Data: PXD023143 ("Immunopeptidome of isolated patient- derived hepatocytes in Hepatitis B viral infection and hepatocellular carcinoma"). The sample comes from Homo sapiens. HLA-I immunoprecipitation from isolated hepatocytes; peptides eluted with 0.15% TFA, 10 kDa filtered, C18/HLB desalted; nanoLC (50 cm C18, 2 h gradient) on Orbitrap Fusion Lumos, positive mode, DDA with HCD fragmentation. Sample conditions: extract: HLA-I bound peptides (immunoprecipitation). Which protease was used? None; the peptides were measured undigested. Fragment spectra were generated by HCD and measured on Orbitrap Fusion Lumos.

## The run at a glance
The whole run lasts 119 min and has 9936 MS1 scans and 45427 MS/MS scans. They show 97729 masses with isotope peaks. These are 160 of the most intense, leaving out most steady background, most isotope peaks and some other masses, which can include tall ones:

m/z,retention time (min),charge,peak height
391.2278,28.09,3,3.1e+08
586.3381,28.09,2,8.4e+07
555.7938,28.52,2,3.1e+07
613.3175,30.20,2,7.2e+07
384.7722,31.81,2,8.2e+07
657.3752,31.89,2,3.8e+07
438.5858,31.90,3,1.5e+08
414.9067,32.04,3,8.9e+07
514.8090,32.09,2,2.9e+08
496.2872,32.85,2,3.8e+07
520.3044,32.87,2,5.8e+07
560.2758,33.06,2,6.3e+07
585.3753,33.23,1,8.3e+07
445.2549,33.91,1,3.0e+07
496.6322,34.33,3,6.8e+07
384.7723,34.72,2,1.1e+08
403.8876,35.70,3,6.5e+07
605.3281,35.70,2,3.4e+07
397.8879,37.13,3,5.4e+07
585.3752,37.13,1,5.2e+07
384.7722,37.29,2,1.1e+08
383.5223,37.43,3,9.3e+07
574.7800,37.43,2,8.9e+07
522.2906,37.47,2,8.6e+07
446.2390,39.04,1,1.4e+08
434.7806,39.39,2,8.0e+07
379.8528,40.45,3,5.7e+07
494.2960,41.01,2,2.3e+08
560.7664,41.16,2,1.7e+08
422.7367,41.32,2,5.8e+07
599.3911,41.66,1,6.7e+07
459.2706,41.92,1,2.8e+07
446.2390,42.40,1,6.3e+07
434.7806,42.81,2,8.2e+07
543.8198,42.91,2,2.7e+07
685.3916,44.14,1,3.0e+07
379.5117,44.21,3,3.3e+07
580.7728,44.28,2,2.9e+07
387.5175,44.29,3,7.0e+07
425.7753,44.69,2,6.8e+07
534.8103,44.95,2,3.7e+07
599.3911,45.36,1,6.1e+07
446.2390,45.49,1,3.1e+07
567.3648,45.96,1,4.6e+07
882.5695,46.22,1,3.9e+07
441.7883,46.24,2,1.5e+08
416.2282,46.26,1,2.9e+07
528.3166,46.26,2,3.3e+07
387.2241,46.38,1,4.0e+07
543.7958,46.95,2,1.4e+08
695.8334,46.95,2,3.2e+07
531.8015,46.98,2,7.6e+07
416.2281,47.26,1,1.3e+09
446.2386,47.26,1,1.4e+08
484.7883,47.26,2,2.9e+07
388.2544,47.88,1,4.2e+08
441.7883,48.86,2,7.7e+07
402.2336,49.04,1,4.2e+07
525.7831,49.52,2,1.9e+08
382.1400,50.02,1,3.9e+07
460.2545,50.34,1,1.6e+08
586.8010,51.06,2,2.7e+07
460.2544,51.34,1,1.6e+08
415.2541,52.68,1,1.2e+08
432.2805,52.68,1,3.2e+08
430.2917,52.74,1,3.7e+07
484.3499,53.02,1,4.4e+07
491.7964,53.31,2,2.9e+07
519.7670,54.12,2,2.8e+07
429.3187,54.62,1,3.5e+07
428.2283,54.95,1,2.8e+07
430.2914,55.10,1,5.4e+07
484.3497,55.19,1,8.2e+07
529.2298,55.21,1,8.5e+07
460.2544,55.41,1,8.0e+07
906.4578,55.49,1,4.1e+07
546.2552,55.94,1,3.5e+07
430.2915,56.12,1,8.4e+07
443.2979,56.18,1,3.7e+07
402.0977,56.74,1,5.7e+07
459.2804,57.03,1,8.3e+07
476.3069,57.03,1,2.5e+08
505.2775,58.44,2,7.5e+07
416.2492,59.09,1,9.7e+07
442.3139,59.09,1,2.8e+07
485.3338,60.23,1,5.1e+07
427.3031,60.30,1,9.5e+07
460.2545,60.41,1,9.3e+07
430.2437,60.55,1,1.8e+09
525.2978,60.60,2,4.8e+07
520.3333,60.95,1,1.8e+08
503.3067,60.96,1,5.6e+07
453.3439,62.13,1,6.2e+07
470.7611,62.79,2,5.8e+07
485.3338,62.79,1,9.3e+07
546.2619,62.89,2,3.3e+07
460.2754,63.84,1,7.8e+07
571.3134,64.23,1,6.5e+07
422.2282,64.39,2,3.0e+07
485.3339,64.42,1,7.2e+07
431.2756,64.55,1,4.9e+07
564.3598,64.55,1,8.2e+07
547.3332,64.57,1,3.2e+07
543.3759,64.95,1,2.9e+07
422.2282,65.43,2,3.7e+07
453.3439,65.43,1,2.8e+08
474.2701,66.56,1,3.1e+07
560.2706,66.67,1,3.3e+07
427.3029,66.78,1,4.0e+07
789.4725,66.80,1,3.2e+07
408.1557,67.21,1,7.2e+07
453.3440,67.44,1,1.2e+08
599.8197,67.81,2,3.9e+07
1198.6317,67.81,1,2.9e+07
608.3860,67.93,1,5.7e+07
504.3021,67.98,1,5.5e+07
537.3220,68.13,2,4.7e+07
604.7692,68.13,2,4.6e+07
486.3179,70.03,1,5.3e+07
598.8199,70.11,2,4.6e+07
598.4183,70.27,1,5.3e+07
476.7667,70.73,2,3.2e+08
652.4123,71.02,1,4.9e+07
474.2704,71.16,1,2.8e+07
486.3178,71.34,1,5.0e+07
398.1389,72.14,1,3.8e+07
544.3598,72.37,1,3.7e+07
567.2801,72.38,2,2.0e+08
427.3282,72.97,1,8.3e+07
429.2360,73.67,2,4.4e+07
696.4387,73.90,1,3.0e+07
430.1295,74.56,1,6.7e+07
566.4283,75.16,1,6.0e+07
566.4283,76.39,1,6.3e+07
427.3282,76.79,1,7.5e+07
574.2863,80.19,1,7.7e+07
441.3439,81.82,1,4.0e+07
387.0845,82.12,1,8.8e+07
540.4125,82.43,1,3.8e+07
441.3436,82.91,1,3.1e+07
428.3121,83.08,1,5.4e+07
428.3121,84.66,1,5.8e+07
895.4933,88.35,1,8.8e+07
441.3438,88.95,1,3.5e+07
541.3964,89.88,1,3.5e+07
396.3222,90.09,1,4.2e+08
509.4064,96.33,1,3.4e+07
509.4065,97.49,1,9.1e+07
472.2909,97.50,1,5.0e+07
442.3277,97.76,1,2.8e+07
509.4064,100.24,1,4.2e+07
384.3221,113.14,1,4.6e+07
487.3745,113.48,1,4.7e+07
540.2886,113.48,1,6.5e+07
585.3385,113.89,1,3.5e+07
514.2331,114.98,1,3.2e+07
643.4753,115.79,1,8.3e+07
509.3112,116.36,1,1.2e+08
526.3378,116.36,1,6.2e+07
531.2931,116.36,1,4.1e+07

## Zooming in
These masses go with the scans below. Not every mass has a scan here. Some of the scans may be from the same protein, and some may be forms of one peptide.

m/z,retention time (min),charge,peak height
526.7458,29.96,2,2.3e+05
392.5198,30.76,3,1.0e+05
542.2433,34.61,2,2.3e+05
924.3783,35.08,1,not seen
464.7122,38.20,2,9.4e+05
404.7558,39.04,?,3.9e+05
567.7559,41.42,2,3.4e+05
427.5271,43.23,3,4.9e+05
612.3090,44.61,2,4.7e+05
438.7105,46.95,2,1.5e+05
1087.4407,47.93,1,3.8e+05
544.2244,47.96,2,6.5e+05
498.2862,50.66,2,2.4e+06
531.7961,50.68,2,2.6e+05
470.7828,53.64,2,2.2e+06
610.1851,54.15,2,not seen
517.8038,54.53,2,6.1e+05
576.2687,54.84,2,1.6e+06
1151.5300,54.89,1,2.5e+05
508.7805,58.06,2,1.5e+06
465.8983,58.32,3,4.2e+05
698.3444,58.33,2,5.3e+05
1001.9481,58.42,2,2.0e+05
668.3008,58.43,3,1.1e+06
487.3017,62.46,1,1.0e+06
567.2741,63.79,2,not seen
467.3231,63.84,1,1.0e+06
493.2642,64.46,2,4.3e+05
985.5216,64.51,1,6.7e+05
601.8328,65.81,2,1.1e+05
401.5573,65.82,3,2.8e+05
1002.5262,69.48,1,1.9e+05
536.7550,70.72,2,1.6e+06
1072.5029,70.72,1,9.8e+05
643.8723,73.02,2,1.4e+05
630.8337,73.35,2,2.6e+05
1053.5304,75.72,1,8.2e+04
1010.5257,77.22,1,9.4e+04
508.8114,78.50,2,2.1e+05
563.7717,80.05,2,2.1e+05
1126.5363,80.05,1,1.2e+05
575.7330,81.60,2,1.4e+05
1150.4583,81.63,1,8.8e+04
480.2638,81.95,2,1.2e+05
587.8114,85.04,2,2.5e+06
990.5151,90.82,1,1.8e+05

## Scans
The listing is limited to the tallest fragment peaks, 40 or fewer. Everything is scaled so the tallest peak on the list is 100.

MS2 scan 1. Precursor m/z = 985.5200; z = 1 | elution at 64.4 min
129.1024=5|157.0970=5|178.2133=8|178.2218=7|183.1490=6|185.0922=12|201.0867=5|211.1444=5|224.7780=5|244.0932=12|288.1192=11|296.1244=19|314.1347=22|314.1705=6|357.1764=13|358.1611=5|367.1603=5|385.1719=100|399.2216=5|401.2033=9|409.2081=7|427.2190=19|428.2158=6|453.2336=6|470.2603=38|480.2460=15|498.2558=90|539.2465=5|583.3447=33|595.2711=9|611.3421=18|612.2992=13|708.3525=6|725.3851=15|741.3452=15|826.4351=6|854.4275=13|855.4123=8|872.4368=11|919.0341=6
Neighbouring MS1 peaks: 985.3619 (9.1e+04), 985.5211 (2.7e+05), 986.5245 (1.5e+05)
Peak labels:
y8: 872.4368
b2 +IP: 211.1444
b4 +SE: 427.2190
b5 +A: 498.2558
b6 +I: 611.3421
b7 +N: 725.3851
b8 +E: 854.4275
y3-H2O: 357.1764
y4-H2O: 470.2603
y8-NH3: 855.4123
b4-H2O: 409.2081
b5-H2O: 480.2460
b7-NH3: 708.3525
a2: 183.1490
a4: 399.2216
a6: 583.3447
a8: 826.4351
internal-PS-CO: 157.0970
internal-PS: 185.0922
internal-EA: 201.0867
internal-NE: 244.0932
internal-SEA: 288.1192
internal-PSE-H2O: 296.1244
internal-PSE: 314.1347
internal-EAI: 314.1705
internal-PSEA: 385.1719
internal-SEAI: 401.2033
internal-EAIN: 428.2158
internal-PSEAIN: 612.2992
Assignment: IPSEAINEL [good, 95%]
Protein: Antithrombin-III (SERPINC1, P01008)

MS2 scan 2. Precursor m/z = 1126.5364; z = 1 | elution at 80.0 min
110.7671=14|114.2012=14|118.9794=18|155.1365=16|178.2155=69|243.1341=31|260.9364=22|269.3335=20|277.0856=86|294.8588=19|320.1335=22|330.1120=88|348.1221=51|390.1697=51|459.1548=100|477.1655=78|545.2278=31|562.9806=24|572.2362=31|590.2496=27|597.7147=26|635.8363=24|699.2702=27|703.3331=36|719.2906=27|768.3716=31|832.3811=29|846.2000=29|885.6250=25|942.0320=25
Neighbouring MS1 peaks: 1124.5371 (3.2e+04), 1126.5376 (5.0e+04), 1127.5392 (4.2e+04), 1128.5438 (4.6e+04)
Peak labels:
b3 +EAM(ox): 348.1221
b4 +E: 477.1655
b5 +I: 590.2496
b6 +L: 703.3331
b7 +E: 832.3811
b4-H2O: 459.1548
b5-H2O: 572.2362
internal-M(ox)EI: 390.1697
Assignment: EAM(ox)EILELY [firm, 99%]
Protein: IST1 homolog (IST1, P53990)

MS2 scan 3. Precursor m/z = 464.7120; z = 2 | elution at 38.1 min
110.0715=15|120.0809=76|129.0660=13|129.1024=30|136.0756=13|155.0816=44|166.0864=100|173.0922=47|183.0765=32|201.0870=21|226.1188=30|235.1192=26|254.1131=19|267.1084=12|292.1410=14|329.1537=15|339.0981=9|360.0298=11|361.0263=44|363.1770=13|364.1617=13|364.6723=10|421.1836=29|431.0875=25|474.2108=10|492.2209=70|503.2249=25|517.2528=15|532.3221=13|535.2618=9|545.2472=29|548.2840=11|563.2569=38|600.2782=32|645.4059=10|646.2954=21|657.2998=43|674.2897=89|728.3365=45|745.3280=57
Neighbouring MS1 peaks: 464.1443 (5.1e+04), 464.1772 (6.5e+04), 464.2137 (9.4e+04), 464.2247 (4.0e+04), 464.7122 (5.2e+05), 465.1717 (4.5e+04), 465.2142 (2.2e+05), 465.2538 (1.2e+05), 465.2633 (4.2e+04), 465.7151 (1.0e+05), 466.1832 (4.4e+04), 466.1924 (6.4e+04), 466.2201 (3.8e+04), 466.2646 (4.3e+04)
Peak labels:
y1 +F: 166.0864
y4 +HEA: 503.2249
y5 +P: 600.2782
y6 +G: 657.2998
y6++: 329.1537
y7 +A: 728.3365
y7++: 364.6723
b2 +EA: 201.0870
b6: 563.2569
b2-H2O: 183.0765
b3-H2O: 254.1131
b6-H2O: 545.2472
b7-H2O: 674.2897
b8-H2O: 745.3280
a2: 173.0922
a6: 535.2618
internal-AG: 129.0660
internal-GP: 155.0816
internal-AGP: 226.1188
internal-PH: 235.1192
internal-HE: 267.1084
internal-GPH: 292.1410
internal-AGPH: 363.1770
internal-PHE: 364.1617
internal-GPHE: 421.1836
immonium H: 110.0715
immonium F: 120.0809
Assignment: EAAGPHEAF [firm, 99%]
Protein: Zinc finger protein 449 (ZNF449, Q6P9G9)

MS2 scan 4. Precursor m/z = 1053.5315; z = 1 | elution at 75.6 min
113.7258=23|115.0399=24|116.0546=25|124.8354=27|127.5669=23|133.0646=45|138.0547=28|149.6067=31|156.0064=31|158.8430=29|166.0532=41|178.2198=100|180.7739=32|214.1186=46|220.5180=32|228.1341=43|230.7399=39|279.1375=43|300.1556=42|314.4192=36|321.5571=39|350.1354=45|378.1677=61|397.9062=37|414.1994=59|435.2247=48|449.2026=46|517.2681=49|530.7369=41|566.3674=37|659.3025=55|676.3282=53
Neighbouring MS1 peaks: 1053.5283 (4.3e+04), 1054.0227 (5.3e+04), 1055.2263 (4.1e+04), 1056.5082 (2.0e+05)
Peak labels:
y1 +M(ox): 166.0532
y2 +L: 279.1375
b3 +VYD: 378.1677
b4 +A: 449.2026
b6 +LN: 676.3282
b6-NH3: 659.3025
internal-DAL: 300.1556
internal-YDA: 350.1354
internal-DALN: 414.1994
Assignment: VYDALNVLM(ox) [firm, 99%]
Protein: Transcription factor Dp-1 (TFDP1, Q14186) (or a close relative)

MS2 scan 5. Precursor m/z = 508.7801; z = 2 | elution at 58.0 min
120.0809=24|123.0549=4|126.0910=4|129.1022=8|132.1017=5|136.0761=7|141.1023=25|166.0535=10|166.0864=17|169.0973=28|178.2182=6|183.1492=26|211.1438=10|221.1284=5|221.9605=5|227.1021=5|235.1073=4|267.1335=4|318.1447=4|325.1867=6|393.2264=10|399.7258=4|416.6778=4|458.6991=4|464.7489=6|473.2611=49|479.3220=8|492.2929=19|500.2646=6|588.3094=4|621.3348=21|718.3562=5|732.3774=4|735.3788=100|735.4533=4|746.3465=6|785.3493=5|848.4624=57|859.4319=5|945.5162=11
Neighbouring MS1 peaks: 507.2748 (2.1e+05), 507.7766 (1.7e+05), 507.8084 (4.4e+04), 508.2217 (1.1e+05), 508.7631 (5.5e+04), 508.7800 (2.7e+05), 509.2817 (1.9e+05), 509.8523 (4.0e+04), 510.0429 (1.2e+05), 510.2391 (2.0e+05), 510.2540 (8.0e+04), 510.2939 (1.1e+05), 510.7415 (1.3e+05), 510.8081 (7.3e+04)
Peak labels:
y1 +F: 166.0864
y3 +AR: 393.2264
y4 +V: 492.2929
y5 +E: 621.3348
y6 +N: 735.3788
y7 +I: 848.4624
y8 +P: 945.5162
y8++: 473.2611
b2 +AP: 169.0973
y6-NH3: 718.3562
y8-NH3++: 464.7489
a2: 141.1023
p-NH3++: 500.2646
internal-PI-CO: 183.1492
internal-PI: 211.1438
internal-PIN: 325.1867
immonium F: 120.0809
Assignment: APINEVARF [firm, 99%]
Protein: GTPase-activating protein and VPS9 domain-containing protein 1 (GAPVD1, Q14C86)

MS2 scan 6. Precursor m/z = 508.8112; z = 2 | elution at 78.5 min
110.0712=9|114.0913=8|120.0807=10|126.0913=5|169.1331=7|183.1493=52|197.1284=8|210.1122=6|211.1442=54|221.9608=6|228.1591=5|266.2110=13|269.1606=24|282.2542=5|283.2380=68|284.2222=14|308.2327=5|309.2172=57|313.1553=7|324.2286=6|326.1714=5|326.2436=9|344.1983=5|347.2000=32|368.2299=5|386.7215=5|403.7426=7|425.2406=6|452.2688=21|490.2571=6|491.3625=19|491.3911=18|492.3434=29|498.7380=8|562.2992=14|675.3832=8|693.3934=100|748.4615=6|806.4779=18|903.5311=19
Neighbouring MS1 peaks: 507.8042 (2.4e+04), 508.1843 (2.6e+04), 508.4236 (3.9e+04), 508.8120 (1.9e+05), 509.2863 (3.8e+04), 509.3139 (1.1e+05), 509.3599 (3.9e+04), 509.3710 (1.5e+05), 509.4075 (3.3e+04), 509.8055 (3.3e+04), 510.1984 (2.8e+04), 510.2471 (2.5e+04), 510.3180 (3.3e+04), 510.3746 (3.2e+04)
Peak labels:
y2 +HI: 269.1606
y3 +V: 368.2299
y6 +PEV: 693.3934
y6++: 347.2000
y7 +L: 806.4779
y7++: 403.7426
y8 +P: 903.5311
y8++: 452.2688
b2 +IP: 211.1442
b3 +L: 324.2286
b7: 748.4615
y1-H2O: 114.0913
y6-H2O: 675.3832
a2: 183.1493
internal-PEV: 326.1714
internal-PEVV: 425.2406
internal-PEVVH: 562.2992
immonium H: 110.0712
Assignment: IPLPEVVHI [firm, 99%]
Protein: G-protein coupled receptor 182 (GPR182, O15218)

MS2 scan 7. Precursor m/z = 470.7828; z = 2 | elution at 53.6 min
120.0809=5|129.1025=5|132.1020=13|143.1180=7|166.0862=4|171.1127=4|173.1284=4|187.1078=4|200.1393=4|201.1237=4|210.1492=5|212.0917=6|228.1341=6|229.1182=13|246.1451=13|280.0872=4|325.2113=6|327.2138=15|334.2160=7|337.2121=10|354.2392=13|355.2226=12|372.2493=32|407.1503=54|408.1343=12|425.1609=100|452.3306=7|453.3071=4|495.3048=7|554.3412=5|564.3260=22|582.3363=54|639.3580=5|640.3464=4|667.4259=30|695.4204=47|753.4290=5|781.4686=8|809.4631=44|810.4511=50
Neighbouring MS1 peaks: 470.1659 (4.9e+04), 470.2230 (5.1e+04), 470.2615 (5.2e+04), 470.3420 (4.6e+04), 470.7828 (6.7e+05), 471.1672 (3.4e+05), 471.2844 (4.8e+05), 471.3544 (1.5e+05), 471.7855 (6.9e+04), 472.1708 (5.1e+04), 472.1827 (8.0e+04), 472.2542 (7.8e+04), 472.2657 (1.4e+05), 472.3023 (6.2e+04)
Peak labels:
y1 +L: 132.1020
y2 +N: 246.1451
b2 +AV: 171.1127
b3 +R: 327.2138
b5 +PA: 495.3048
b6 +S: 582.3363
b7 +L: 695.4204
b8 +N: 809.4631
y2-H2O: 228.1341
y2-NH3: 229.1182
y7-NH3: 753.4290
b6-H2O: 564.3260
a2: 143.1180
a6: 554.3412
a7: 667.4259
a8: 781.4686
Assignment: AVRPASLNL [firm, 99%]
Protein: Dedicator of cytokinesis protein 7 (DOCK7, Q96N67)

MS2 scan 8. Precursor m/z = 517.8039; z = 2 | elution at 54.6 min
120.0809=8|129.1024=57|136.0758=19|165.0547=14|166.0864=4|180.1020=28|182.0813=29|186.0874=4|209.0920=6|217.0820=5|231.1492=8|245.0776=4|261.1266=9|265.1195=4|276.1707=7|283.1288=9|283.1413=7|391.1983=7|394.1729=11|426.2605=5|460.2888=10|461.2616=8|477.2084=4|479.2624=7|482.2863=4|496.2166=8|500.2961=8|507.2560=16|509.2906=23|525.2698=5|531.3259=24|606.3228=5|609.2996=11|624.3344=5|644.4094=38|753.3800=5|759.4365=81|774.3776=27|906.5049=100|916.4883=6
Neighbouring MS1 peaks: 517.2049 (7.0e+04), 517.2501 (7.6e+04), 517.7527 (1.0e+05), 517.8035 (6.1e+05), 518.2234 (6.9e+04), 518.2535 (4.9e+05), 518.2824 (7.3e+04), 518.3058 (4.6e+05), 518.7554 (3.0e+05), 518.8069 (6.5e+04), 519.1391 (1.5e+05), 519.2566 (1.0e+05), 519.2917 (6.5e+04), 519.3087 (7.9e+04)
Peak labels:
y4: 460.2888
y5 +A: 531.3259
y6 +L: 644.4094
y7 +D: 759.4365
y8 +F: 906.5049
b2 +KF: 276.1707
b3 +D: 391.1983
p-NH3++: 509.2906
immonium F: 120.0809
Assignment: KFDLAARTL [firm, 99%]
Protein: Probable E3 ubiquitin-protein ligase HERC1 (HERC1, Q15751)

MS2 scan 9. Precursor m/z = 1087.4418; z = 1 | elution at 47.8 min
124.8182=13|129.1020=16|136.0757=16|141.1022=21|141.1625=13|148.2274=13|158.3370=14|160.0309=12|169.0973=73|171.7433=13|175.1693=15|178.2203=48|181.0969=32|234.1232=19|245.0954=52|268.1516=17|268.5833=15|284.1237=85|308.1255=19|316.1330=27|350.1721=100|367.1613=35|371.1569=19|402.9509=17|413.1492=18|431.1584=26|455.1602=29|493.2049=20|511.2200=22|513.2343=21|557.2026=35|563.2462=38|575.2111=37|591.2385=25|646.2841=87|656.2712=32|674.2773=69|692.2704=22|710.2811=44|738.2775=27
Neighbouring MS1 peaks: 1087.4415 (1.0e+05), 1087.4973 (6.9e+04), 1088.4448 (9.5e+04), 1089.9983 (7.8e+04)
Peak labels:
y3 +PAY: 350.1721
y4 +Y: 513.2343
b2 +M(ox)P: 245.0954
b3 +A: 316.1330
b4 +D: 431.1584
b6 +SG: 575.2111
b7 +Y: 738.2775
b2-CH4SO: 181.0969
b4-CH4SO: 367.1613
b6-H2O: 557.2026
b7-CH4SO: 674.2773
a7: 710.2811
internal-PAD: 284.1237
internal-SGY: 308.1255
internal-PADS: 371.1569
internal-PADSGY: 591.2385
immonium Y: 136.0757
Assignment: M(ox)PADSGYPAY [firm, 99%]
Protein: V-type proton ATPase catalytic subunit A (ATP6V1A, P38606)

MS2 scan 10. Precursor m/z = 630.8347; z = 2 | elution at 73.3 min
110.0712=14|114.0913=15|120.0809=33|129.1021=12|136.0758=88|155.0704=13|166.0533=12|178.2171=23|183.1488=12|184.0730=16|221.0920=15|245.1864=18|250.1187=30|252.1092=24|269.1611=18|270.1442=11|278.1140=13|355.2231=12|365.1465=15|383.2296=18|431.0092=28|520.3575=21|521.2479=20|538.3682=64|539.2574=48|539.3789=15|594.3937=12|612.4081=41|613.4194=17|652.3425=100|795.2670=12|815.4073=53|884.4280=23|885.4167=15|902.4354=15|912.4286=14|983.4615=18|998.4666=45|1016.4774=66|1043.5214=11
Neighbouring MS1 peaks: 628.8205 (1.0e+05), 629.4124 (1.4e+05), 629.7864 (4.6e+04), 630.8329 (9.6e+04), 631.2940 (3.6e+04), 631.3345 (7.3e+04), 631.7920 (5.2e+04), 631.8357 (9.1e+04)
Peak labels:
y2 +LL: 245.1864
b2 +NH: 252.1092
b5 +SSL: 539.2574
b6 +I: 652.3425
b7 +Y: 815.4073
b8 +S: 902.4354
b9 +N: 1016.4774
y1-H2O: 114.0913
b5-H2O: 521.2479
b8-H2O: 884.4280
b8-NH3: 885.4167
b9-H2O: 998.4666
internal-YSN: 365.1465
immonium H: 110.0712
immonium Y: 136.0758
Assignment: NHSSLIYSNLL [firm, 99%]
Protein: Trafficking protein particle complex subunit 3 (TRAPPC3, O43617)

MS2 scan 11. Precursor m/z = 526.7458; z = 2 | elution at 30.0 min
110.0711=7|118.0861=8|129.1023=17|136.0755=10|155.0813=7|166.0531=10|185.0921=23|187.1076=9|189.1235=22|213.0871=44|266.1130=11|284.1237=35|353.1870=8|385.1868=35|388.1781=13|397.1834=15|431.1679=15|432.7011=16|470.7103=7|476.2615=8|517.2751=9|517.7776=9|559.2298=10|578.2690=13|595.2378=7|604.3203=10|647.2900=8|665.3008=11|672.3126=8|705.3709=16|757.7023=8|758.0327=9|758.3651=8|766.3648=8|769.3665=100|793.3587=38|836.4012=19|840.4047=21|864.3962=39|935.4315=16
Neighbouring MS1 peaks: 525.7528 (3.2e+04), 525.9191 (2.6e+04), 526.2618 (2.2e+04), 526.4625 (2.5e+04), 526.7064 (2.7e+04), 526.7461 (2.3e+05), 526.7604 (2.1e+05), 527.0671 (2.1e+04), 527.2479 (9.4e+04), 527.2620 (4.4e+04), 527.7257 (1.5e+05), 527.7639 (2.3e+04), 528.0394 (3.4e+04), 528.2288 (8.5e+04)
Peak labels:
y1 +M(ox): 166.0531
y3 +HQ: 431.1679
y4 +Q: 559.2298
y5 +L: 672.3126
y6 +P: 769.3665
y6++: 385.1868
y7 +A: 840.4047
b2 +DP: 213.0871
b3 +A: 284.1237
y6-CH4SO: 705.3709
y6-CH4SO++: 353.1870
b3-H2O: 266.1130
a2: 185.0921
internal-PLQH: 476.2615
internal-PLQHQ: 604.3203
immonium H: 110.0711
Assignment: DPAPLQHQM(ox) [firm, 99%]
Protein: Transketolase (TKT, P29401)

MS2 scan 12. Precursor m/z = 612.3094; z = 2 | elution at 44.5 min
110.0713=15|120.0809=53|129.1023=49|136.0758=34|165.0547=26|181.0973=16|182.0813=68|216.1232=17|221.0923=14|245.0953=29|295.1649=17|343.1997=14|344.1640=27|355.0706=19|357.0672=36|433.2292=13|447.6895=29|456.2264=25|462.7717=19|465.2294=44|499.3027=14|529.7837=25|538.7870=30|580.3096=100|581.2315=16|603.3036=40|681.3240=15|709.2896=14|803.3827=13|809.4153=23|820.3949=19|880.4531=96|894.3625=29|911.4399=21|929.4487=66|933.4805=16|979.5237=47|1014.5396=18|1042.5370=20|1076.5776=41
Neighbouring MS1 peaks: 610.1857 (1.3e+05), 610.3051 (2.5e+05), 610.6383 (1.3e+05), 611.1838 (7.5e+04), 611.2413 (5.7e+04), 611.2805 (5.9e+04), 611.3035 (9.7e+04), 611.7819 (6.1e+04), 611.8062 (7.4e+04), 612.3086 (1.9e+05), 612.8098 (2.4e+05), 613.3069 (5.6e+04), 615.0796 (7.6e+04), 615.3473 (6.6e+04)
Peak labels:
y1 +Y: 182.0813
y2 +I: 295.1649
y7: 809.4153
y8 +A: 880.4531
y9 +V: 979.5237
y10 +P: 1076.5776
y10++: 538.7870
b2 +M(ox)P: 245.0953
b3 +V: 344.1640
b9: 929.4487
b9++: 465.2294
b10 +I: 1042.5370
y10-H2O++: 529.7837
b2-CH4SO: 181.0973
b9-H2O: 911.4399
b9-H2O++: 456.2264
a10: 1014.5396
p-CH4SO++: 580.3096
p-H2O++: 603.3036
immonium Y: 136.0758
Assignment: M(ox)PVAAREASIY [firm, 99%]
Protein: V-type proton ATPase catalytic subunit A (ATP6V1A, P38606)

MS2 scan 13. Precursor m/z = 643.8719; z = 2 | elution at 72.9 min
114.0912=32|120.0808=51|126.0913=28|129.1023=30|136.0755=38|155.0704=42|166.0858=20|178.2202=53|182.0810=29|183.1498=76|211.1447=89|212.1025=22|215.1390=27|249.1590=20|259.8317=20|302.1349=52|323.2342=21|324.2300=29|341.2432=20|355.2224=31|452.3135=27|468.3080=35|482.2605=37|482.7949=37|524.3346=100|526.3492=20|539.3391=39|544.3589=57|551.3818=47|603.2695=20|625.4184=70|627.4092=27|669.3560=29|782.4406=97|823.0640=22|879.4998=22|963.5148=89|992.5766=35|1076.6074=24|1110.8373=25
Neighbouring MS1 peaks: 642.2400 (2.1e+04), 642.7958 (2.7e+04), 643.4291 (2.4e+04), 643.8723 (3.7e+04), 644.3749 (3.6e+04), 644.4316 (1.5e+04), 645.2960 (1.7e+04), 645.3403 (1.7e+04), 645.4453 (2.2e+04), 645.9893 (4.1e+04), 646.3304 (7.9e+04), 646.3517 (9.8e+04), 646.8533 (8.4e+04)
Peak labels:
y1 +Y: 182.0810
y8: 963.5148
y8++: 482.2605
y9 +L: 1076.6074
b2 +LP: 211.1447
b3 +L: 324.2300
b8: 879.4998
b9 +L: 992.5766
a2: 183.1498
internal-PNDKTL: 669.3560
immonium Y: 136.0755
Assignment: LPLPNDKTLLY [firm, 99%]
Protein: U3 small nucleolar RNA-associated protein 4 homolog (UTP4, Q969X6)

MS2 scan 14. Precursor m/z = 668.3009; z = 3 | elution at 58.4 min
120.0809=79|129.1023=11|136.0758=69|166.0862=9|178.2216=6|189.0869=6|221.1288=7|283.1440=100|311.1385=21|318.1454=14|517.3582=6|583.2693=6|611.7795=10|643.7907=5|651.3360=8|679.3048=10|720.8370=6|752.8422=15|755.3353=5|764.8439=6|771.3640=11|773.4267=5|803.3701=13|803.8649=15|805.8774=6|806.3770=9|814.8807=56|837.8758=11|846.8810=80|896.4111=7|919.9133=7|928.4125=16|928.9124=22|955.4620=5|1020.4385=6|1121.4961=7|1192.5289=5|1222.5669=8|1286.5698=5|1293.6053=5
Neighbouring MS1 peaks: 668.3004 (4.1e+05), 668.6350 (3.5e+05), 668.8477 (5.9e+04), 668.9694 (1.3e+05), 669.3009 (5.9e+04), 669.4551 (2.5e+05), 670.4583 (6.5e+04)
Peak labels:
y1 +F: 166.0862
y8: 955.4620
y11 +TDD: 1286.5698
y11++: 643.7907
y12++ +A: 679.3048
y13++ +F: 752.8422
y14++ +T: 803.3701
y15++ +S: 846.8810
y16++ +Y: 928.4125
b2 +FY: 311.1385
y11-CH4SO: 1222.5669
y12-CH4SO: 1293.6053
y13-CH4SO++: 720.8370
y14-CH4SO++: 771.3640
y15-CH4SO++: 814.8807
y15-H2O++: 837.8758
y16-CH4SO++: 896.4111
a2: 283.1440
internal-ST: 189.0869
immonium F: 120.0809
immonium Y: 136.0758
y14++ M+1: 803.8649
y16++ M+1: 928.9124
Assignment: FYSTFATDDRKEGM(ox)TAF [firm, 99%]
Protein: Enoyl-CoA hydratase, mitochondrial (ECHS1, P30084)

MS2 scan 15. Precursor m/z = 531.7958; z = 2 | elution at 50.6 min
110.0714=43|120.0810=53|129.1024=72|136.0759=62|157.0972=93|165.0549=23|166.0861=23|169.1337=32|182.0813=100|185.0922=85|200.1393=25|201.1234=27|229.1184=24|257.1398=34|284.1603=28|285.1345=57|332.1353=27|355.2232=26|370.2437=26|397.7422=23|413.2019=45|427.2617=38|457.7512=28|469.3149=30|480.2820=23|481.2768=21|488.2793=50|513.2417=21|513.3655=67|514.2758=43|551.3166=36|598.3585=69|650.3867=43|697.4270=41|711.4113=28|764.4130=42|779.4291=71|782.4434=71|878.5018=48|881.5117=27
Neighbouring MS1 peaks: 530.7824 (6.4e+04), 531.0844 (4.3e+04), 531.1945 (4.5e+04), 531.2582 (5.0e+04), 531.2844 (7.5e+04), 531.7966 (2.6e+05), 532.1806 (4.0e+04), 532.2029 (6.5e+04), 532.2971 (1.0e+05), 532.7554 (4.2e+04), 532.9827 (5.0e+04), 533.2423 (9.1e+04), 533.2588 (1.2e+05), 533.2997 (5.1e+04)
Peak labels:
y1 +Y: 182.0813
y4 +KAV: 480.2820
y5 +A: 551.3166
y6 +V: 650.3867
y7 +E: 779.4291
y8 +V: 878.5018
y9++ +P: 488.2793
b2 +SP: 185.0922
b3 +V: 284.1603
b4 +E: 413.2019
b7 +VAK: 711.4113
b8 +A: 782.4434
b9 +V: 881.5117
a2: 157.0972
internal-AK: 200.1393
internal-VE-CO: 201.1234
internal-VE: 229.1184
internal-VAKA: 370.2437
immonium Y: 136.0759
Assignment: SPVEVAKAVY [firm, 99%]
Protein: Integrin alpha-D (ITGAD, Q13349)

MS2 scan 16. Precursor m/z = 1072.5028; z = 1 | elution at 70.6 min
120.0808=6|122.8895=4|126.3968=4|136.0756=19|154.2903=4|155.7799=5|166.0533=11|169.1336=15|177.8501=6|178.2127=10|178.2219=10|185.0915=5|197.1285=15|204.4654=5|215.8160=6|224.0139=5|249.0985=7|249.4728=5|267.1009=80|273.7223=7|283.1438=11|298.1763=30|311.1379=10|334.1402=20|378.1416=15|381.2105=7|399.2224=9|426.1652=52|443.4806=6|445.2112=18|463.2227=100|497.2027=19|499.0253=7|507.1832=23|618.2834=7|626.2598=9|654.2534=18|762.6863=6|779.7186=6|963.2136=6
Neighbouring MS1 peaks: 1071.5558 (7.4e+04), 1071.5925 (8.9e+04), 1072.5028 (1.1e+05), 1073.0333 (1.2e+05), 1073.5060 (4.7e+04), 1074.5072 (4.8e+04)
Peak labels:
y1 +M(ox): 166.0533
y2 +T: 267.1009
y4 +PV: 463.2227
b2 +YF: 311.1379
b3 +D: 426.1652
b4 +A: 497.2027
y4-CH4SO: 399.2224
y4-H2O: 445.2112
a2: 283.1438
internal-PV-CO: 169.1336
internal-PV: 197.1285
internal-PVT: 298.1763
internal-FDA: 334.1402
immonium F: 120.0808
immonium Y: 136.0756
Assignment: YFDAIPVTM(ox) [firm, 99%]
Protein: Lysophosphatidylcholine acyltransferase 1 (LPCAT1, Q8NF37)

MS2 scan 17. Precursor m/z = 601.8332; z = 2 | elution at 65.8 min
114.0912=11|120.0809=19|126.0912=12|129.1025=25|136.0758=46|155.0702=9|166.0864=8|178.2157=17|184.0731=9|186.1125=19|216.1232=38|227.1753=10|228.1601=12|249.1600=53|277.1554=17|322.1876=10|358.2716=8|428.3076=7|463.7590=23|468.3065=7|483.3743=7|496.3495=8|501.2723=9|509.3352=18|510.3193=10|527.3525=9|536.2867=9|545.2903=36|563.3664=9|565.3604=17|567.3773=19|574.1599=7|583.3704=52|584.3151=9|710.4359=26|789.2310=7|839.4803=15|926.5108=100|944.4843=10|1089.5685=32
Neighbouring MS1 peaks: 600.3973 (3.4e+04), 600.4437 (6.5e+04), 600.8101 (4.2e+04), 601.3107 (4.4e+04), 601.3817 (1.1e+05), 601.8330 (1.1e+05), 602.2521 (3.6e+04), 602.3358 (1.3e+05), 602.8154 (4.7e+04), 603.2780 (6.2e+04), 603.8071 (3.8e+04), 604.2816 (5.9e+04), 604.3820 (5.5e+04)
Peak labels:
y1 +F: 166.0864
y2 +R: 322.1876
y4 +LK: 563.3664
y5 +F: 710.4359
y6 +E: 839.4803
y7 +S: 926.5108
y7++: 463.7590
y8 +Y: 1089.5685
y8++: 545.2903
b2 +IY: 277.1554
y8-H2O++: 536.2867
a2: 249.1600
immonium F: 120.0809
immonium Y: 136.0758
Assignment: IYSEFLKRF [firm, 99%]
Protein: 2-aminomuconic semialdehyde dehydrogenase (ALDH8A1, Q9H2A2)

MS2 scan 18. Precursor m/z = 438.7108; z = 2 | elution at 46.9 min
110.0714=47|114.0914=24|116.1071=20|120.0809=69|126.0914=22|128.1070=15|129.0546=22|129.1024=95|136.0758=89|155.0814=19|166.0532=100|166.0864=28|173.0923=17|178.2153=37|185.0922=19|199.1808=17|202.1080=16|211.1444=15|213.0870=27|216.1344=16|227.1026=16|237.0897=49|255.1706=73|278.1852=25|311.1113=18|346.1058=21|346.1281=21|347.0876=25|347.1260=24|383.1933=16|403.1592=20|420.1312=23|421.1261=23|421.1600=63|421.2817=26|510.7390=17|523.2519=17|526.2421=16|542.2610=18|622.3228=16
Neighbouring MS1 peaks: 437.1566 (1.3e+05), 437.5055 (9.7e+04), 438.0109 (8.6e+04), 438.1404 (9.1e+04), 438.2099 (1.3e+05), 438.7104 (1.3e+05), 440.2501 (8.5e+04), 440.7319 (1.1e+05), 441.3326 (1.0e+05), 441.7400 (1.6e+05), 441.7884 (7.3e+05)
Peak labels:
y1 +M(ox): 166.0532
y2 +A: 237.0897
b2 +DP: 213.0870
b4 +LG: 383.1933
y2-CH4SO: 173.0923
b6-H2O: 523.2519
b7-H2O: 622.3228
a2: 185.0922
Assignment: DPLGASVAM(ox) [firm, 99%]
Protein: Probable E3 ubiquitin-protein ligase HERC1 (HERC1, Q15751)

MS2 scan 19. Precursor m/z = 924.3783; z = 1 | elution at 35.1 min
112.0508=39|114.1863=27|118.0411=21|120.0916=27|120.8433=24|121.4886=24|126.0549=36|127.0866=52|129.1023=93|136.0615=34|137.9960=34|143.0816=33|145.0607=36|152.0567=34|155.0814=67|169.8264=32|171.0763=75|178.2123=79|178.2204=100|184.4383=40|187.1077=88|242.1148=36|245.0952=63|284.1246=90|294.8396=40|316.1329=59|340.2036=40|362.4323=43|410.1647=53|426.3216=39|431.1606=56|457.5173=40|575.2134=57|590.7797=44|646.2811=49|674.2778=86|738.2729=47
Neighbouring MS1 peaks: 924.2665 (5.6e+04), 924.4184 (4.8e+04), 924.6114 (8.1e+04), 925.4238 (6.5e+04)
Against scan 9, this peptide measures about 163.06 Da lighter. Shared peaks include scan 9's b2, b3, b4, b6 and b7. Shifted by that mass: scan 9's y3 to 187.1077 (y2 here).
Peak labels:
y2 +PA: 187.1077
b2 +M(ox)P: 245.0952
b3 +A: 316.1329
b4 +D: 431.1606
b6 +SG: 575.2134
b7 +Y: 738.2729
b7-CH4SO: 674.2778
internal-PAD: 284.1246
Assignment: M(ox)PADSGYPA [firm, 99%]
Protein: V-type proton ATPase catalytic subunit A (ATP6V1A, P38606)

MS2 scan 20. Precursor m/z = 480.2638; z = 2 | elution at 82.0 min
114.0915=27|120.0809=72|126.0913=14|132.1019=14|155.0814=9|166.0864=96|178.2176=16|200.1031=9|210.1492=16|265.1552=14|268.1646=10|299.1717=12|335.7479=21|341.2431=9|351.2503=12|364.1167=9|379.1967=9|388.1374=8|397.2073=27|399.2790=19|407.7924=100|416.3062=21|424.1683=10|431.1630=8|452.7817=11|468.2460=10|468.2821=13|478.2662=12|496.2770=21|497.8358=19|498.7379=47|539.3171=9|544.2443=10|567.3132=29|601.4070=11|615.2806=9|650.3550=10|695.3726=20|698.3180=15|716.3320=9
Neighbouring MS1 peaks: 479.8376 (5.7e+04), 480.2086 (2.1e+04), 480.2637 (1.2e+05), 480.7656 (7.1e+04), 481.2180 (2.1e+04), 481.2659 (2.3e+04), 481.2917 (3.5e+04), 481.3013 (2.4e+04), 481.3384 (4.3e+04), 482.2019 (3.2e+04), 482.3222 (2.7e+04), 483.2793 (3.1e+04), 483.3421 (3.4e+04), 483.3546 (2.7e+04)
Peak labels:
y1 +F: 166.0864
y2 +V: 265.1552
b2 +GP: 155.0814
b3 +L: 268.1646
b4 +E: 397.2073
b5 +V: 496.2770
b6 +A: 567.3132
b7 +Q: 695.3726
b4-H2O: 379.1967
b5-H2O: 478.2662
a5: 468.2821
a6: 539.3171
internal-VAQ: 299.1717
immonium F: 120.0809
Assignment: GPLEVAQVF [firm, 99%]
Protein: Dedicator of cytokinesis protein 7 (DOCK7, Q96N67) (or a close relative)

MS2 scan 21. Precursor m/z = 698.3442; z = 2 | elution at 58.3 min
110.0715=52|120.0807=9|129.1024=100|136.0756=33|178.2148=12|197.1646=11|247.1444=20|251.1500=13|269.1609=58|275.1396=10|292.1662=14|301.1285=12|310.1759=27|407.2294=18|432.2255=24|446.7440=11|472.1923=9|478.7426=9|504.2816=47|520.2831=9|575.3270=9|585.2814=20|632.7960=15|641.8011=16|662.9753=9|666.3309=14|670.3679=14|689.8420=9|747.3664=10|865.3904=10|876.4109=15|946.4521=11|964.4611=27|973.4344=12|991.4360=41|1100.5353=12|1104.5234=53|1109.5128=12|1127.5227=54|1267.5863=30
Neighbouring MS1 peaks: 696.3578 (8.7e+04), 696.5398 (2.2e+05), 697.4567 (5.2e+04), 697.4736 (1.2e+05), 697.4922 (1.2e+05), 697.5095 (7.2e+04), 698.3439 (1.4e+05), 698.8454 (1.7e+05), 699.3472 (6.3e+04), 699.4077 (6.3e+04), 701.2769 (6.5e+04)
Peak labels:
y2 +HL: 269.1609
y3 +Y: 432.2255
y6 +DTV: 747.3664
y7 +E: 876.4109
y8 +D: 991.4360
y9 +L: 1104.5234
y10 +Y: 1267.5863
b2 +KY: 292.1662
b4 +LD: 520.2831
b7 +EDT: 865.3904
b8 +V: 964.4611
b9 +Y: 1127.5227
b10++ +H: 632.7960
y2-H2O: 251.1500
y8-H2O: 973.4344
b2-NH3: 275.1396
b8-H2O: 946.4521
b9-H2O: 1109.5128
internal-YH: 301.1285
immonium H: 110.0715
immonium Y: 136.0756
Assignment: KYLDEDTVYHL [firm, 99%]
Protein: S-adenosylmethionine synthase isoform type-1 (MAT1A, Q00266)

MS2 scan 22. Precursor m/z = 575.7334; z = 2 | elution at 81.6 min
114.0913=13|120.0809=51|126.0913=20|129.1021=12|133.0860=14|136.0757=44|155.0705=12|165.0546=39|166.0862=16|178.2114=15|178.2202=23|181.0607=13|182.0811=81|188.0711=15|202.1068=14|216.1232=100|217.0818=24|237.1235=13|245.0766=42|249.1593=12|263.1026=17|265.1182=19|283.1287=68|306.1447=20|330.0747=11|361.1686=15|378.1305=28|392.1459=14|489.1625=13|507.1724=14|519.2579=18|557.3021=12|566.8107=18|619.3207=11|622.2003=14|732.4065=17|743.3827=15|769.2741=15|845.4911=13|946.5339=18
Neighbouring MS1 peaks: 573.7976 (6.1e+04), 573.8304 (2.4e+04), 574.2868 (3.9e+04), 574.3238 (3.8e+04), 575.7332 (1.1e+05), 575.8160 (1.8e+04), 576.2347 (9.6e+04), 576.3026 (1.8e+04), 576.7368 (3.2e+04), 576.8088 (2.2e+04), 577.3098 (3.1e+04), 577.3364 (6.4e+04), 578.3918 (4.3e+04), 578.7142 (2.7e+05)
Peak labels:
y1 +Y: 182.0811
y2 +T: 283.1287
b2 +DE: 245.0766
b3 +F: 392.1459
b4 +D: 507.1724
b5 +D: 622.2003
b6 +F: 769.2741
y2-H2O: 265.1182
b4-H2O: 489.1625
a2: 217.0818
internal-FD: 263.1026
internal-FDD: 378.1305
immonium F: 120.0809
immonium Y: 136.0757
Assignment: DEFDDFVTY [firm, 99%]
Protein: Rab11 family-interacting protein 3 (RAB11FIP3, O75154)

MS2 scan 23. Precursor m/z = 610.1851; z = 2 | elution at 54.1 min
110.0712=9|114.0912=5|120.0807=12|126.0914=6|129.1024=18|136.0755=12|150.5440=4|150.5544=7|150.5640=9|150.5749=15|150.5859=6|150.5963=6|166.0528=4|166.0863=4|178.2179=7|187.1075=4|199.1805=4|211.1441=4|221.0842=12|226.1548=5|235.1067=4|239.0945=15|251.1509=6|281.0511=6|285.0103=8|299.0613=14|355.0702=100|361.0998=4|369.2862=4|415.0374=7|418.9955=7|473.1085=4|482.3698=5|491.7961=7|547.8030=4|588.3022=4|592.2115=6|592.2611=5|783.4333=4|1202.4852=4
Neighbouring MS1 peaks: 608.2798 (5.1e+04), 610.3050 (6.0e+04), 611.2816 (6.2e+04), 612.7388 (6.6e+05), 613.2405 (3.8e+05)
Peak labels: no assignments
Assignment: no reliable match

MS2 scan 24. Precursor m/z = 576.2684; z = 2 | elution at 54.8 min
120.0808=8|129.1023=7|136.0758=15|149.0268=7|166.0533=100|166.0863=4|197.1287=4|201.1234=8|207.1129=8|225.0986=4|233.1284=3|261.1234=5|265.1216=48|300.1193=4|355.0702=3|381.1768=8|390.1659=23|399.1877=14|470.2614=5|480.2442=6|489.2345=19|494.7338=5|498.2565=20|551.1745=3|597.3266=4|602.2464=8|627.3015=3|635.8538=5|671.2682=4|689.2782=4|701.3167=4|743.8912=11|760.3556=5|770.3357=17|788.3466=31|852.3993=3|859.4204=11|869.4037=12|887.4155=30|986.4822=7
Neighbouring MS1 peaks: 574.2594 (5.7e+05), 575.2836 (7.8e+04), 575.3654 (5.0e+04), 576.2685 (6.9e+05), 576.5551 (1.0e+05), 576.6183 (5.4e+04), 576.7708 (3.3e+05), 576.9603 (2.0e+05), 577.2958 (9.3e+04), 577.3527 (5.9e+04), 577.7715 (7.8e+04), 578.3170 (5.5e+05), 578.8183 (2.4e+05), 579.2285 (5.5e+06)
Peak labels:
y1 +M(ox): 166.0533
y2 +V: 265.1216
b2 +VP: 197.1287
b4 +YE: 489.2345
b6 +PD: 701.3167
b7 +S: 788.3466
b8 +V: 887.4155
b9 +V: 986.4822
y2-CH4SO: 201.1234
b7-H2O: 770.3357
b8-H2O: 869.4037
a7: 760.3556
a8: 859.4204
internal-PY-CO: 233.1284
internal-PY: 261.1234
internal-PDS: 300.1193
internal-PYE: 390.1659
internal-PDSV: 399.1877
internal-PDSVV: 498.2565
internal-PYEPD: 602.2464
internal-PYEPDS: 689.2782
immonium Y: 136.0758
Assignment: VPYEPDSVVM(ox) [firm, 99%]
Protein: IST1 homolog (IST1, P53990)

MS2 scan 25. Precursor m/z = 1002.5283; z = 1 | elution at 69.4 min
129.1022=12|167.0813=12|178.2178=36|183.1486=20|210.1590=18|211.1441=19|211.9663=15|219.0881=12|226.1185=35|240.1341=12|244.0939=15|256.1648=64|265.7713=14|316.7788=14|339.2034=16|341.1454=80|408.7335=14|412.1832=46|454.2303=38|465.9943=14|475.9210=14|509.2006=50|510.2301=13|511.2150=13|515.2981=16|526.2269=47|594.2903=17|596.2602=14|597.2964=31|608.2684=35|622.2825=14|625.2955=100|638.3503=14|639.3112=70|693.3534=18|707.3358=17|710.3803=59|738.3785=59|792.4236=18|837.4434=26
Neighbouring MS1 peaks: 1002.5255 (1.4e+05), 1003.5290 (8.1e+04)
Peak labels:
b2 +IP: 211.1441
b3 +Q: 339.2034
b4 +D: 454.2303
b6 +AN: 639.3112
b7 +V: 738.3785
b8 +V: 837.4434
b6-NH3: 622.2825
a2: 183.1486
a7: 710.3803
internal-PQD: 341.1454
internal-PQDA: 412.1832
internal-PQDAN: 526.2269
internal-PQDANV: 625.2955
Assignment: IPQDANVVF [firm, 99%]
Protein: Thioredoxin domain-containing protein 16 (TXNDC16, Q9P2K2)

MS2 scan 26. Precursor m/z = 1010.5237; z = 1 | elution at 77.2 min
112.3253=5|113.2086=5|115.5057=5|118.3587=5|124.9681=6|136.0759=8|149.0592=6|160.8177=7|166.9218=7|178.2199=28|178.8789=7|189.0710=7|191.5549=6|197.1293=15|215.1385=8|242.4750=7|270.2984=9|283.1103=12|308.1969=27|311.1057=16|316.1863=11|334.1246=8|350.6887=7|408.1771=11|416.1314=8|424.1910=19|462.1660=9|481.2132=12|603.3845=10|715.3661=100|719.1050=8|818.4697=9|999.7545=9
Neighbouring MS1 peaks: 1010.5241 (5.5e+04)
Peak labels:
y3 +PSI: 316.1863
b2 +M(ox)Y: 311.1057
b3 +L: 424.1910
b4 +G: 481.2132
a2: 283.1103
immonium Y: 136.0759
Assignment: M(ox)YLGITPSI [firm, 98%]
Protein: Trafficking protein particle complex subunit 3 (TRAPPC3, O43617)

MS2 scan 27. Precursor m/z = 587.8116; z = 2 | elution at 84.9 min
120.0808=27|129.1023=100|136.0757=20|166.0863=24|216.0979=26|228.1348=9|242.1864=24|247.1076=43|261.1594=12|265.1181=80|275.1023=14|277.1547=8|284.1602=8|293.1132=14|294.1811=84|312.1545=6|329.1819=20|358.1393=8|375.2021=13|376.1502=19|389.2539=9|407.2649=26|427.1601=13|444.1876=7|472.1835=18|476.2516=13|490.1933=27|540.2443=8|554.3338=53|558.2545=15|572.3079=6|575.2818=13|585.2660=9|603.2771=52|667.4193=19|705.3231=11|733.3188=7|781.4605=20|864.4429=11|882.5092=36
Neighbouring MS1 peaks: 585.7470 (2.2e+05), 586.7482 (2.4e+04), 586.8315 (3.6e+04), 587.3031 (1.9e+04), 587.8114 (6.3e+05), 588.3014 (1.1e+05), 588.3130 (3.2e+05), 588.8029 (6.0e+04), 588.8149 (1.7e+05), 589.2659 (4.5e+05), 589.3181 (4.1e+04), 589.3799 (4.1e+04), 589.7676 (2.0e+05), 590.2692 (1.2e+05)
Peak labels:
y1 +F: 166.0863
y2 +K: 294.1811
y3 +L: 407.2649
y4 +F: 554.3338
y5 +I: 667.4193
y6 +N: 781.4605
y7 +T: 882.5092
b2 +EY: 293.1132
y2-NH3: 277.1547
y3-H2O: 389.2539
b2-H2O: 275.1023
b3-H2O: 376.1502
b4-H2O: 490.1933
b5-H2O: 603.2771
a2: 265.1181
internal-TN: 216.0979
internal-NI: 228.1348
internal-LK: 242.1864
internal-IF: 261.1594
internal-TNI: 329.1819
internal-NIF: 375.2021
internal-TNIF: 476.2516
immonium F: 120.0808
immonium Y: 136.0757
Assignment: EYTNIFLKF [firm, 99%]
Protein: Coagulation factor IX (F9, P00740)

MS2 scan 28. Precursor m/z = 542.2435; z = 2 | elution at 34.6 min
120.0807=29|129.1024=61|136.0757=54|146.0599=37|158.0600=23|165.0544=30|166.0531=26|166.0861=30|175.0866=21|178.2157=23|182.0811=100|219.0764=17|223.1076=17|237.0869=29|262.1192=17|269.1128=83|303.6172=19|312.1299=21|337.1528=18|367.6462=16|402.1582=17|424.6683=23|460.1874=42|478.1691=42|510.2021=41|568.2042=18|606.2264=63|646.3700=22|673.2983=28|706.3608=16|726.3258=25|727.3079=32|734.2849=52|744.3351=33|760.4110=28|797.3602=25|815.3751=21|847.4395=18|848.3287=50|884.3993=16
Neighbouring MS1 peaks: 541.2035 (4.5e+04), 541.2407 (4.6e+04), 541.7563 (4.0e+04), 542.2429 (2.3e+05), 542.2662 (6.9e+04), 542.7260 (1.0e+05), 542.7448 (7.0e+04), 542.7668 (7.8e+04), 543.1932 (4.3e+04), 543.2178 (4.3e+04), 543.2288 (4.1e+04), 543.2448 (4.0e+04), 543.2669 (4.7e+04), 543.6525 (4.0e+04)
Peak labels:
y1 +Y: 182.0811
y2 +S: 269.1128
b6: 673.2983
b7 +A: 744.3351
b8 +A: 815.3751
b7-H2O: 726.3258
b7-NH3: 727.3079
b8-H2O: 797.3602
b9-H2O: 884.3993
immonium Y: 136.0757
Assignment: QPM(ox)TAQAASY [good, 90%]
Protein: RNA-binding protein 14 (RBM14, Q96PK6)

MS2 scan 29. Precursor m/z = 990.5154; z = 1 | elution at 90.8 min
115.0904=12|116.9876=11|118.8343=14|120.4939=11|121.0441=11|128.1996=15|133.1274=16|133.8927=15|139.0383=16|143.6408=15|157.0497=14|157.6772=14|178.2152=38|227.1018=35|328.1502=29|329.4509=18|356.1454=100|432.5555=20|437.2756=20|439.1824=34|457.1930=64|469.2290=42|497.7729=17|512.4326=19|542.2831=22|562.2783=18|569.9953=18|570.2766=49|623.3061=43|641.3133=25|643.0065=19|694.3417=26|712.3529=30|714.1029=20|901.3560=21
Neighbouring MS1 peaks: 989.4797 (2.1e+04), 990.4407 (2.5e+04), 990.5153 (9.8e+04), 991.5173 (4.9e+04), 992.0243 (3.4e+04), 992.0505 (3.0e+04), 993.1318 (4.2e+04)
Peak labels:
b3 +TPE: 328.1502
b4 +E: 457.1930
b5 +L: 570.2766
b6 +A: 641.3133
b7 +A: 712.3529
b4-H2O: 439.1824
b6-H2O: 623.3061
b7-H2O: 694.3417
a5: 542.2831
internal-PEE: 356.1454
internal-PEEL: 469.2290
Assignment: TPEELAALF [firm, 99%]
Protein: RNA-binding protein 14 (RBM14, Q96PK6)

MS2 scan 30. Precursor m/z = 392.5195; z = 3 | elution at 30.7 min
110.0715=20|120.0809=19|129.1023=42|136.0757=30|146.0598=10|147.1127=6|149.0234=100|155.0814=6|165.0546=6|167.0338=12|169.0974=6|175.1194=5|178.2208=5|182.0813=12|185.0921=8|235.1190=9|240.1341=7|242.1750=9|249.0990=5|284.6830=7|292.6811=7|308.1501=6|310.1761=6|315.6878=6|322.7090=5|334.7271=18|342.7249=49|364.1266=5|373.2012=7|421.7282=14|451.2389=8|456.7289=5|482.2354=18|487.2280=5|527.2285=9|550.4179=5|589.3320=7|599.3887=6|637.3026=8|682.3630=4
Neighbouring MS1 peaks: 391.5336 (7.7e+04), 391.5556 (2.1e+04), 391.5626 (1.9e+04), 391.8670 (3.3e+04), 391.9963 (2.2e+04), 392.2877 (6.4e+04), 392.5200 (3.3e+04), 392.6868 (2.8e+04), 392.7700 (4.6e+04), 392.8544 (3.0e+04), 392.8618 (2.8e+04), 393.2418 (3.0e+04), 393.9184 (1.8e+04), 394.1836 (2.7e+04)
Peak labels: no assignments
Assignment: no reliable match

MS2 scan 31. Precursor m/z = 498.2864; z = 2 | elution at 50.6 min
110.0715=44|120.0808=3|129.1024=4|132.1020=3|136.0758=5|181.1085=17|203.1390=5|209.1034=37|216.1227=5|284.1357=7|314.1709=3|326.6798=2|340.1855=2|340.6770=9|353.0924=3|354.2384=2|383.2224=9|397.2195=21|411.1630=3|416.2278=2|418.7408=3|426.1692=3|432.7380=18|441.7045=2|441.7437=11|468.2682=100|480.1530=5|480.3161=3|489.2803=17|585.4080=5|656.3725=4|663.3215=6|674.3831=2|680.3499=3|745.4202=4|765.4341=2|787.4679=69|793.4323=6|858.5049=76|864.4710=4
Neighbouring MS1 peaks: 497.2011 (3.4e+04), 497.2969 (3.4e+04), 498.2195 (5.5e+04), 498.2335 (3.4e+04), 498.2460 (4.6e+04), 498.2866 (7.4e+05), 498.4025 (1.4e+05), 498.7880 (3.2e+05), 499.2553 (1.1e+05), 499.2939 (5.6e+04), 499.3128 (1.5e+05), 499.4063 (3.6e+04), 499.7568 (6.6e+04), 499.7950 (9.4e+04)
Peak labels:
y1 +L: 132.1020
y2 +A: 203.1390
y5 +RII: 585.4080
y7 +SD: 787.4679
y8 +A: 858.5049
b2 +HA: 209.1034
b4 +SD: 411.1630
b5++ +R: 284.1357
b6 +I: 680.3499
b6++: 340.6770
b7 +I: 793.4323
b7++: 397.2195
b8 +A: 864.4710
b8++: 432.7380
b6-NH3: 663.3215
a2: 181.1085
a7: 765.4341
p-H2O++: 489.2803
immonium H: 110.0715
Assignment: HASDRIIAL [firm, 99%]
Protein: Transketolase (TKT, P29401)

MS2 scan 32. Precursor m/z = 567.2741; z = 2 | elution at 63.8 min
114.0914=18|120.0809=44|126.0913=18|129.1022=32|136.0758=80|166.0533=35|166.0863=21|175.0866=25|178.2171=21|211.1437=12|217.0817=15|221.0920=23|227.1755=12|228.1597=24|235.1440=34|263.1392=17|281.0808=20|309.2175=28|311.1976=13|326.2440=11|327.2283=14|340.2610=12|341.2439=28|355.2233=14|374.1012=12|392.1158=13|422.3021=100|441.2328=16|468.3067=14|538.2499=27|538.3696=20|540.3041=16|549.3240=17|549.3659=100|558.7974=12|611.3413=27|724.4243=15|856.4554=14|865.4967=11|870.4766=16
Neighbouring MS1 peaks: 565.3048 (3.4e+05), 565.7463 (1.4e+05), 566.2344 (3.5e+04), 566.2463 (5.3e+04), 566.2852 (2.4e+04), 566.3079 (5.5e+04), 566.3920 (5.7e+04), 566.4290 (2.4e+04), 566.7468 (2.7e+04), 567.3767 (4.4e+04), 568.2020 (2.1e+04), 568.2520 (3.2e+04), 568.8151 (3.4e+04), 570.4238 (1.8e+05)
Peak labels:
y1 +M(ox): 166.0533
y2 +D: 281.0808
b4: 441.2328
b5 +V: 540.3041
b6 +A: 611.3413
b7 +I: 724.4243
y2-CH4SO: 217.0817
y3-H2O: 392.1158
Assignment: TPIEVAIEDM(ox) [good, 90%]
Protein: Dedicator of cytokinesis protein 7 (DOCK7, Q96N67) (or a close relative)

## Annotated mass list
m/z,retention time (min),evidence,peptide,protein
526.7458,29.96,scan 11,DPAPLQHQM(ox),TKT
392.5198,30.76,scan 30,unknown,-
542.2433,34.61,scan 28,QPM(ox)TAQAASY,RBM14
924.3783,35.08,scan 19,M(ox)PADSGYPA,ATP6V1A
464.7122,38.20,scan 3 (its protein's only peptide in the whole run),EAAGPHEAF,ZNF449 (rests on one peptide)
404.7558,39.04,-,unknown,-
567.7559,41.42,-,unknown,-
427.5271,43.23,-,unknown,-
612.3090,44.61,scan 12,M(ox)PVAAREASIY,ATP6V1A
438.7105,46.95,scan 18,DPLGASVAM(ox),HERC1
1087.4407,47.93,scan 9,M(ox)PADSGYPAY,ATP6V1A
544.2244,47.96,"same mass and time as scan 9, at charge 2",M(ox)PADSGYPAY,ATP6V1A
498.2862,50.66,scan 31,HASDRIIAL,TKT
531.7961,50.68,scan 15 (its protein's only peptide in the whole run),SPVEVAKAVY,ITGAD (rests on one peptide)
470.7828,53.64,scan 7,AVRPASLNL,DOCK7
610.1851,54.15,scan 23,unknown,-
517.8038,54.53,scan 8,KFDLAARTL,HERC1
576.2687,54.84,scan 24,VPYEPDSVVM(ox),IST1
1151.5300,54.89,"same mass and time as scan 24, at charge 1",VPYEPDSVVM(ox),IST1
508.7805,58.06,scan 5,APINEVARF,GAPVD1
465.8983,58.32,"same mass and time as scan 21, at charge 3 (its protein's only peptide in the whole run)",KYLDEDTVYHL,MAT1A (rests on one peptide)
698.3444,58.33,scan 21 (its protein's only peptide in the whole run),KYLDEDTVYHL,MAT1A (rests on one peptide)
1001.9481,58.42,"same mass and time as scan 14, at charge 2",FYSTFATDDRKEGM(ox)TAF,ECHS1
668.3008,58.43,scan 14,FYSTFATDDRKEGM(ox)TAF,ECHS1
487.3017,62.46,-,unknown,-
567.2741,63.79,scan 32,TPIEVAIEDM(ox),DOCK7 (or a close relative)
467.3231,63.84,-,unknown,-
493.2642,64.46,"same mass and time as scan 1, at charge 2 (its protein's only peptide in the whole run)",IPSEAINEL,SERPINC1 (rests on one peptide)
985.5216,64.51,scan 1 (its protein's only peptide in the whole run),IPSEAINEL,SERPINC1 (rests on one peptide)
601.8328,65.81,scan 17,IYSEFLKRF,ALDH8A1
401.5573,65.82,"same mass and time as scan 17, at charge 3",IYSEFLKRF,ALDH8A1
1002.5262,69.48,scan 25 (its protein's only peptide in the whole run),IPQDANVVF,TXNDC16 (rests on one peptide)
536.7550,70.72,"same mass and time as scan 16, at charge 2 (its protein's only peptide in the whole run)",YFDAIPVTM(ox),LPCAT1 (rests on one peptide)
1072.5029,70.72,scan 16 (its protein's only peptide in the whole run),YFDAIPVTM(ox),LPCAT1 (rests on one peptide)
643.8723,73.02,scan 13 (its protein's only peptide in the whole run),LPLPNDKTLLY,UTP4 (rests on one peptide)
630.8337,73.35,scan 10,NHSSLIYSNLL,TRAPPC3
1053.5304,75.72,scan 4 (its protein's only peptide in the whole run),VYDALNVLM(ox),TFDP1 (or a close relative) (rests on one peptide)
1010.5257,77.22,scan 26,M(ox)YLGITPSI,TRAPPC3
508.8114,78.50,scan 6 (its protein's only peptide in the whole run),IPLPEVVHI,GPR182 (rests on one peptide)
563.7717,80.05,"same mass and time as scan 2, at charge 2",EAM(ox)EILELY,IST1
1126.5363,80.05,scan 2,EAM(ox)EILELY,IST1
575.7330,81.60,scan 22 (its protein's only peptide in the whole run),DEFDDFVTY,RAB11FIP3 (rests on one peptide)
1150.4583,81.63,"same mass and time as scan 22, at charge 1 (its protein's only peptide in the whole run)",DEFDDFVTY,RAB11FIP3 (rests on one peptide)
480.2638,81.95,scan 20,GPLEVAQVF,DOCK7 (or a close relative)
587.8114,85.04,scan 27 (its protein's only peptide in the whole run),EYTNIFLKF,F9 (rests on one peptide)
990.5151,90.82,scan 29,TPEELAALF,RBM14

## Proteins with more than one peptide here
- Scans 2 and 24: 2 peptides of IST1 homolog (IST1, P53990). These scans cover residues 67-75 and 175-184 of its 364 residues.
- Scans 7, 20 and 32: 3 peptides of Dedicator of cytokinesis protein 7 (DOCK7, Q96N67). These scans cover residues 883-891, 1991-2000 and 2036-2044 of its 2140 residues. 2 of the peptides could also come from a close relative.
- Scans 8 and 18: 2 peptides of Probable E3 ubiquitin-protein ligase HERC1 (HERC1, Q15751). These scans cover residues 2881-2889 and 3119-3127 of its 4861 residues.
- Scans 9, 12 and 19: 3 peptides of V-type proton ATPase catalytic subunit A (ATP6V1A, P38606). These scans cover residues 318-328 and 368-377 of its 617 residues.
- Scans 10 and 26: 2 peptides of Trafficking protein particle complex subunit 3 (TRAPPC3, O43617). These scans cover residues 85-93 and 121-131 of its 180 residues.
- Scans 11 and 31: 2 peptides of Transketolase (TKT, P29401). These scans cover residues 191-199 and 330-338 of its 623 residues.
- Scans 28 and 29: 2 peptides of RNA-binding protein 14 (RBM14, Q96PK6). These scans cover residues 14-22 and 264-273 of its 669 residues.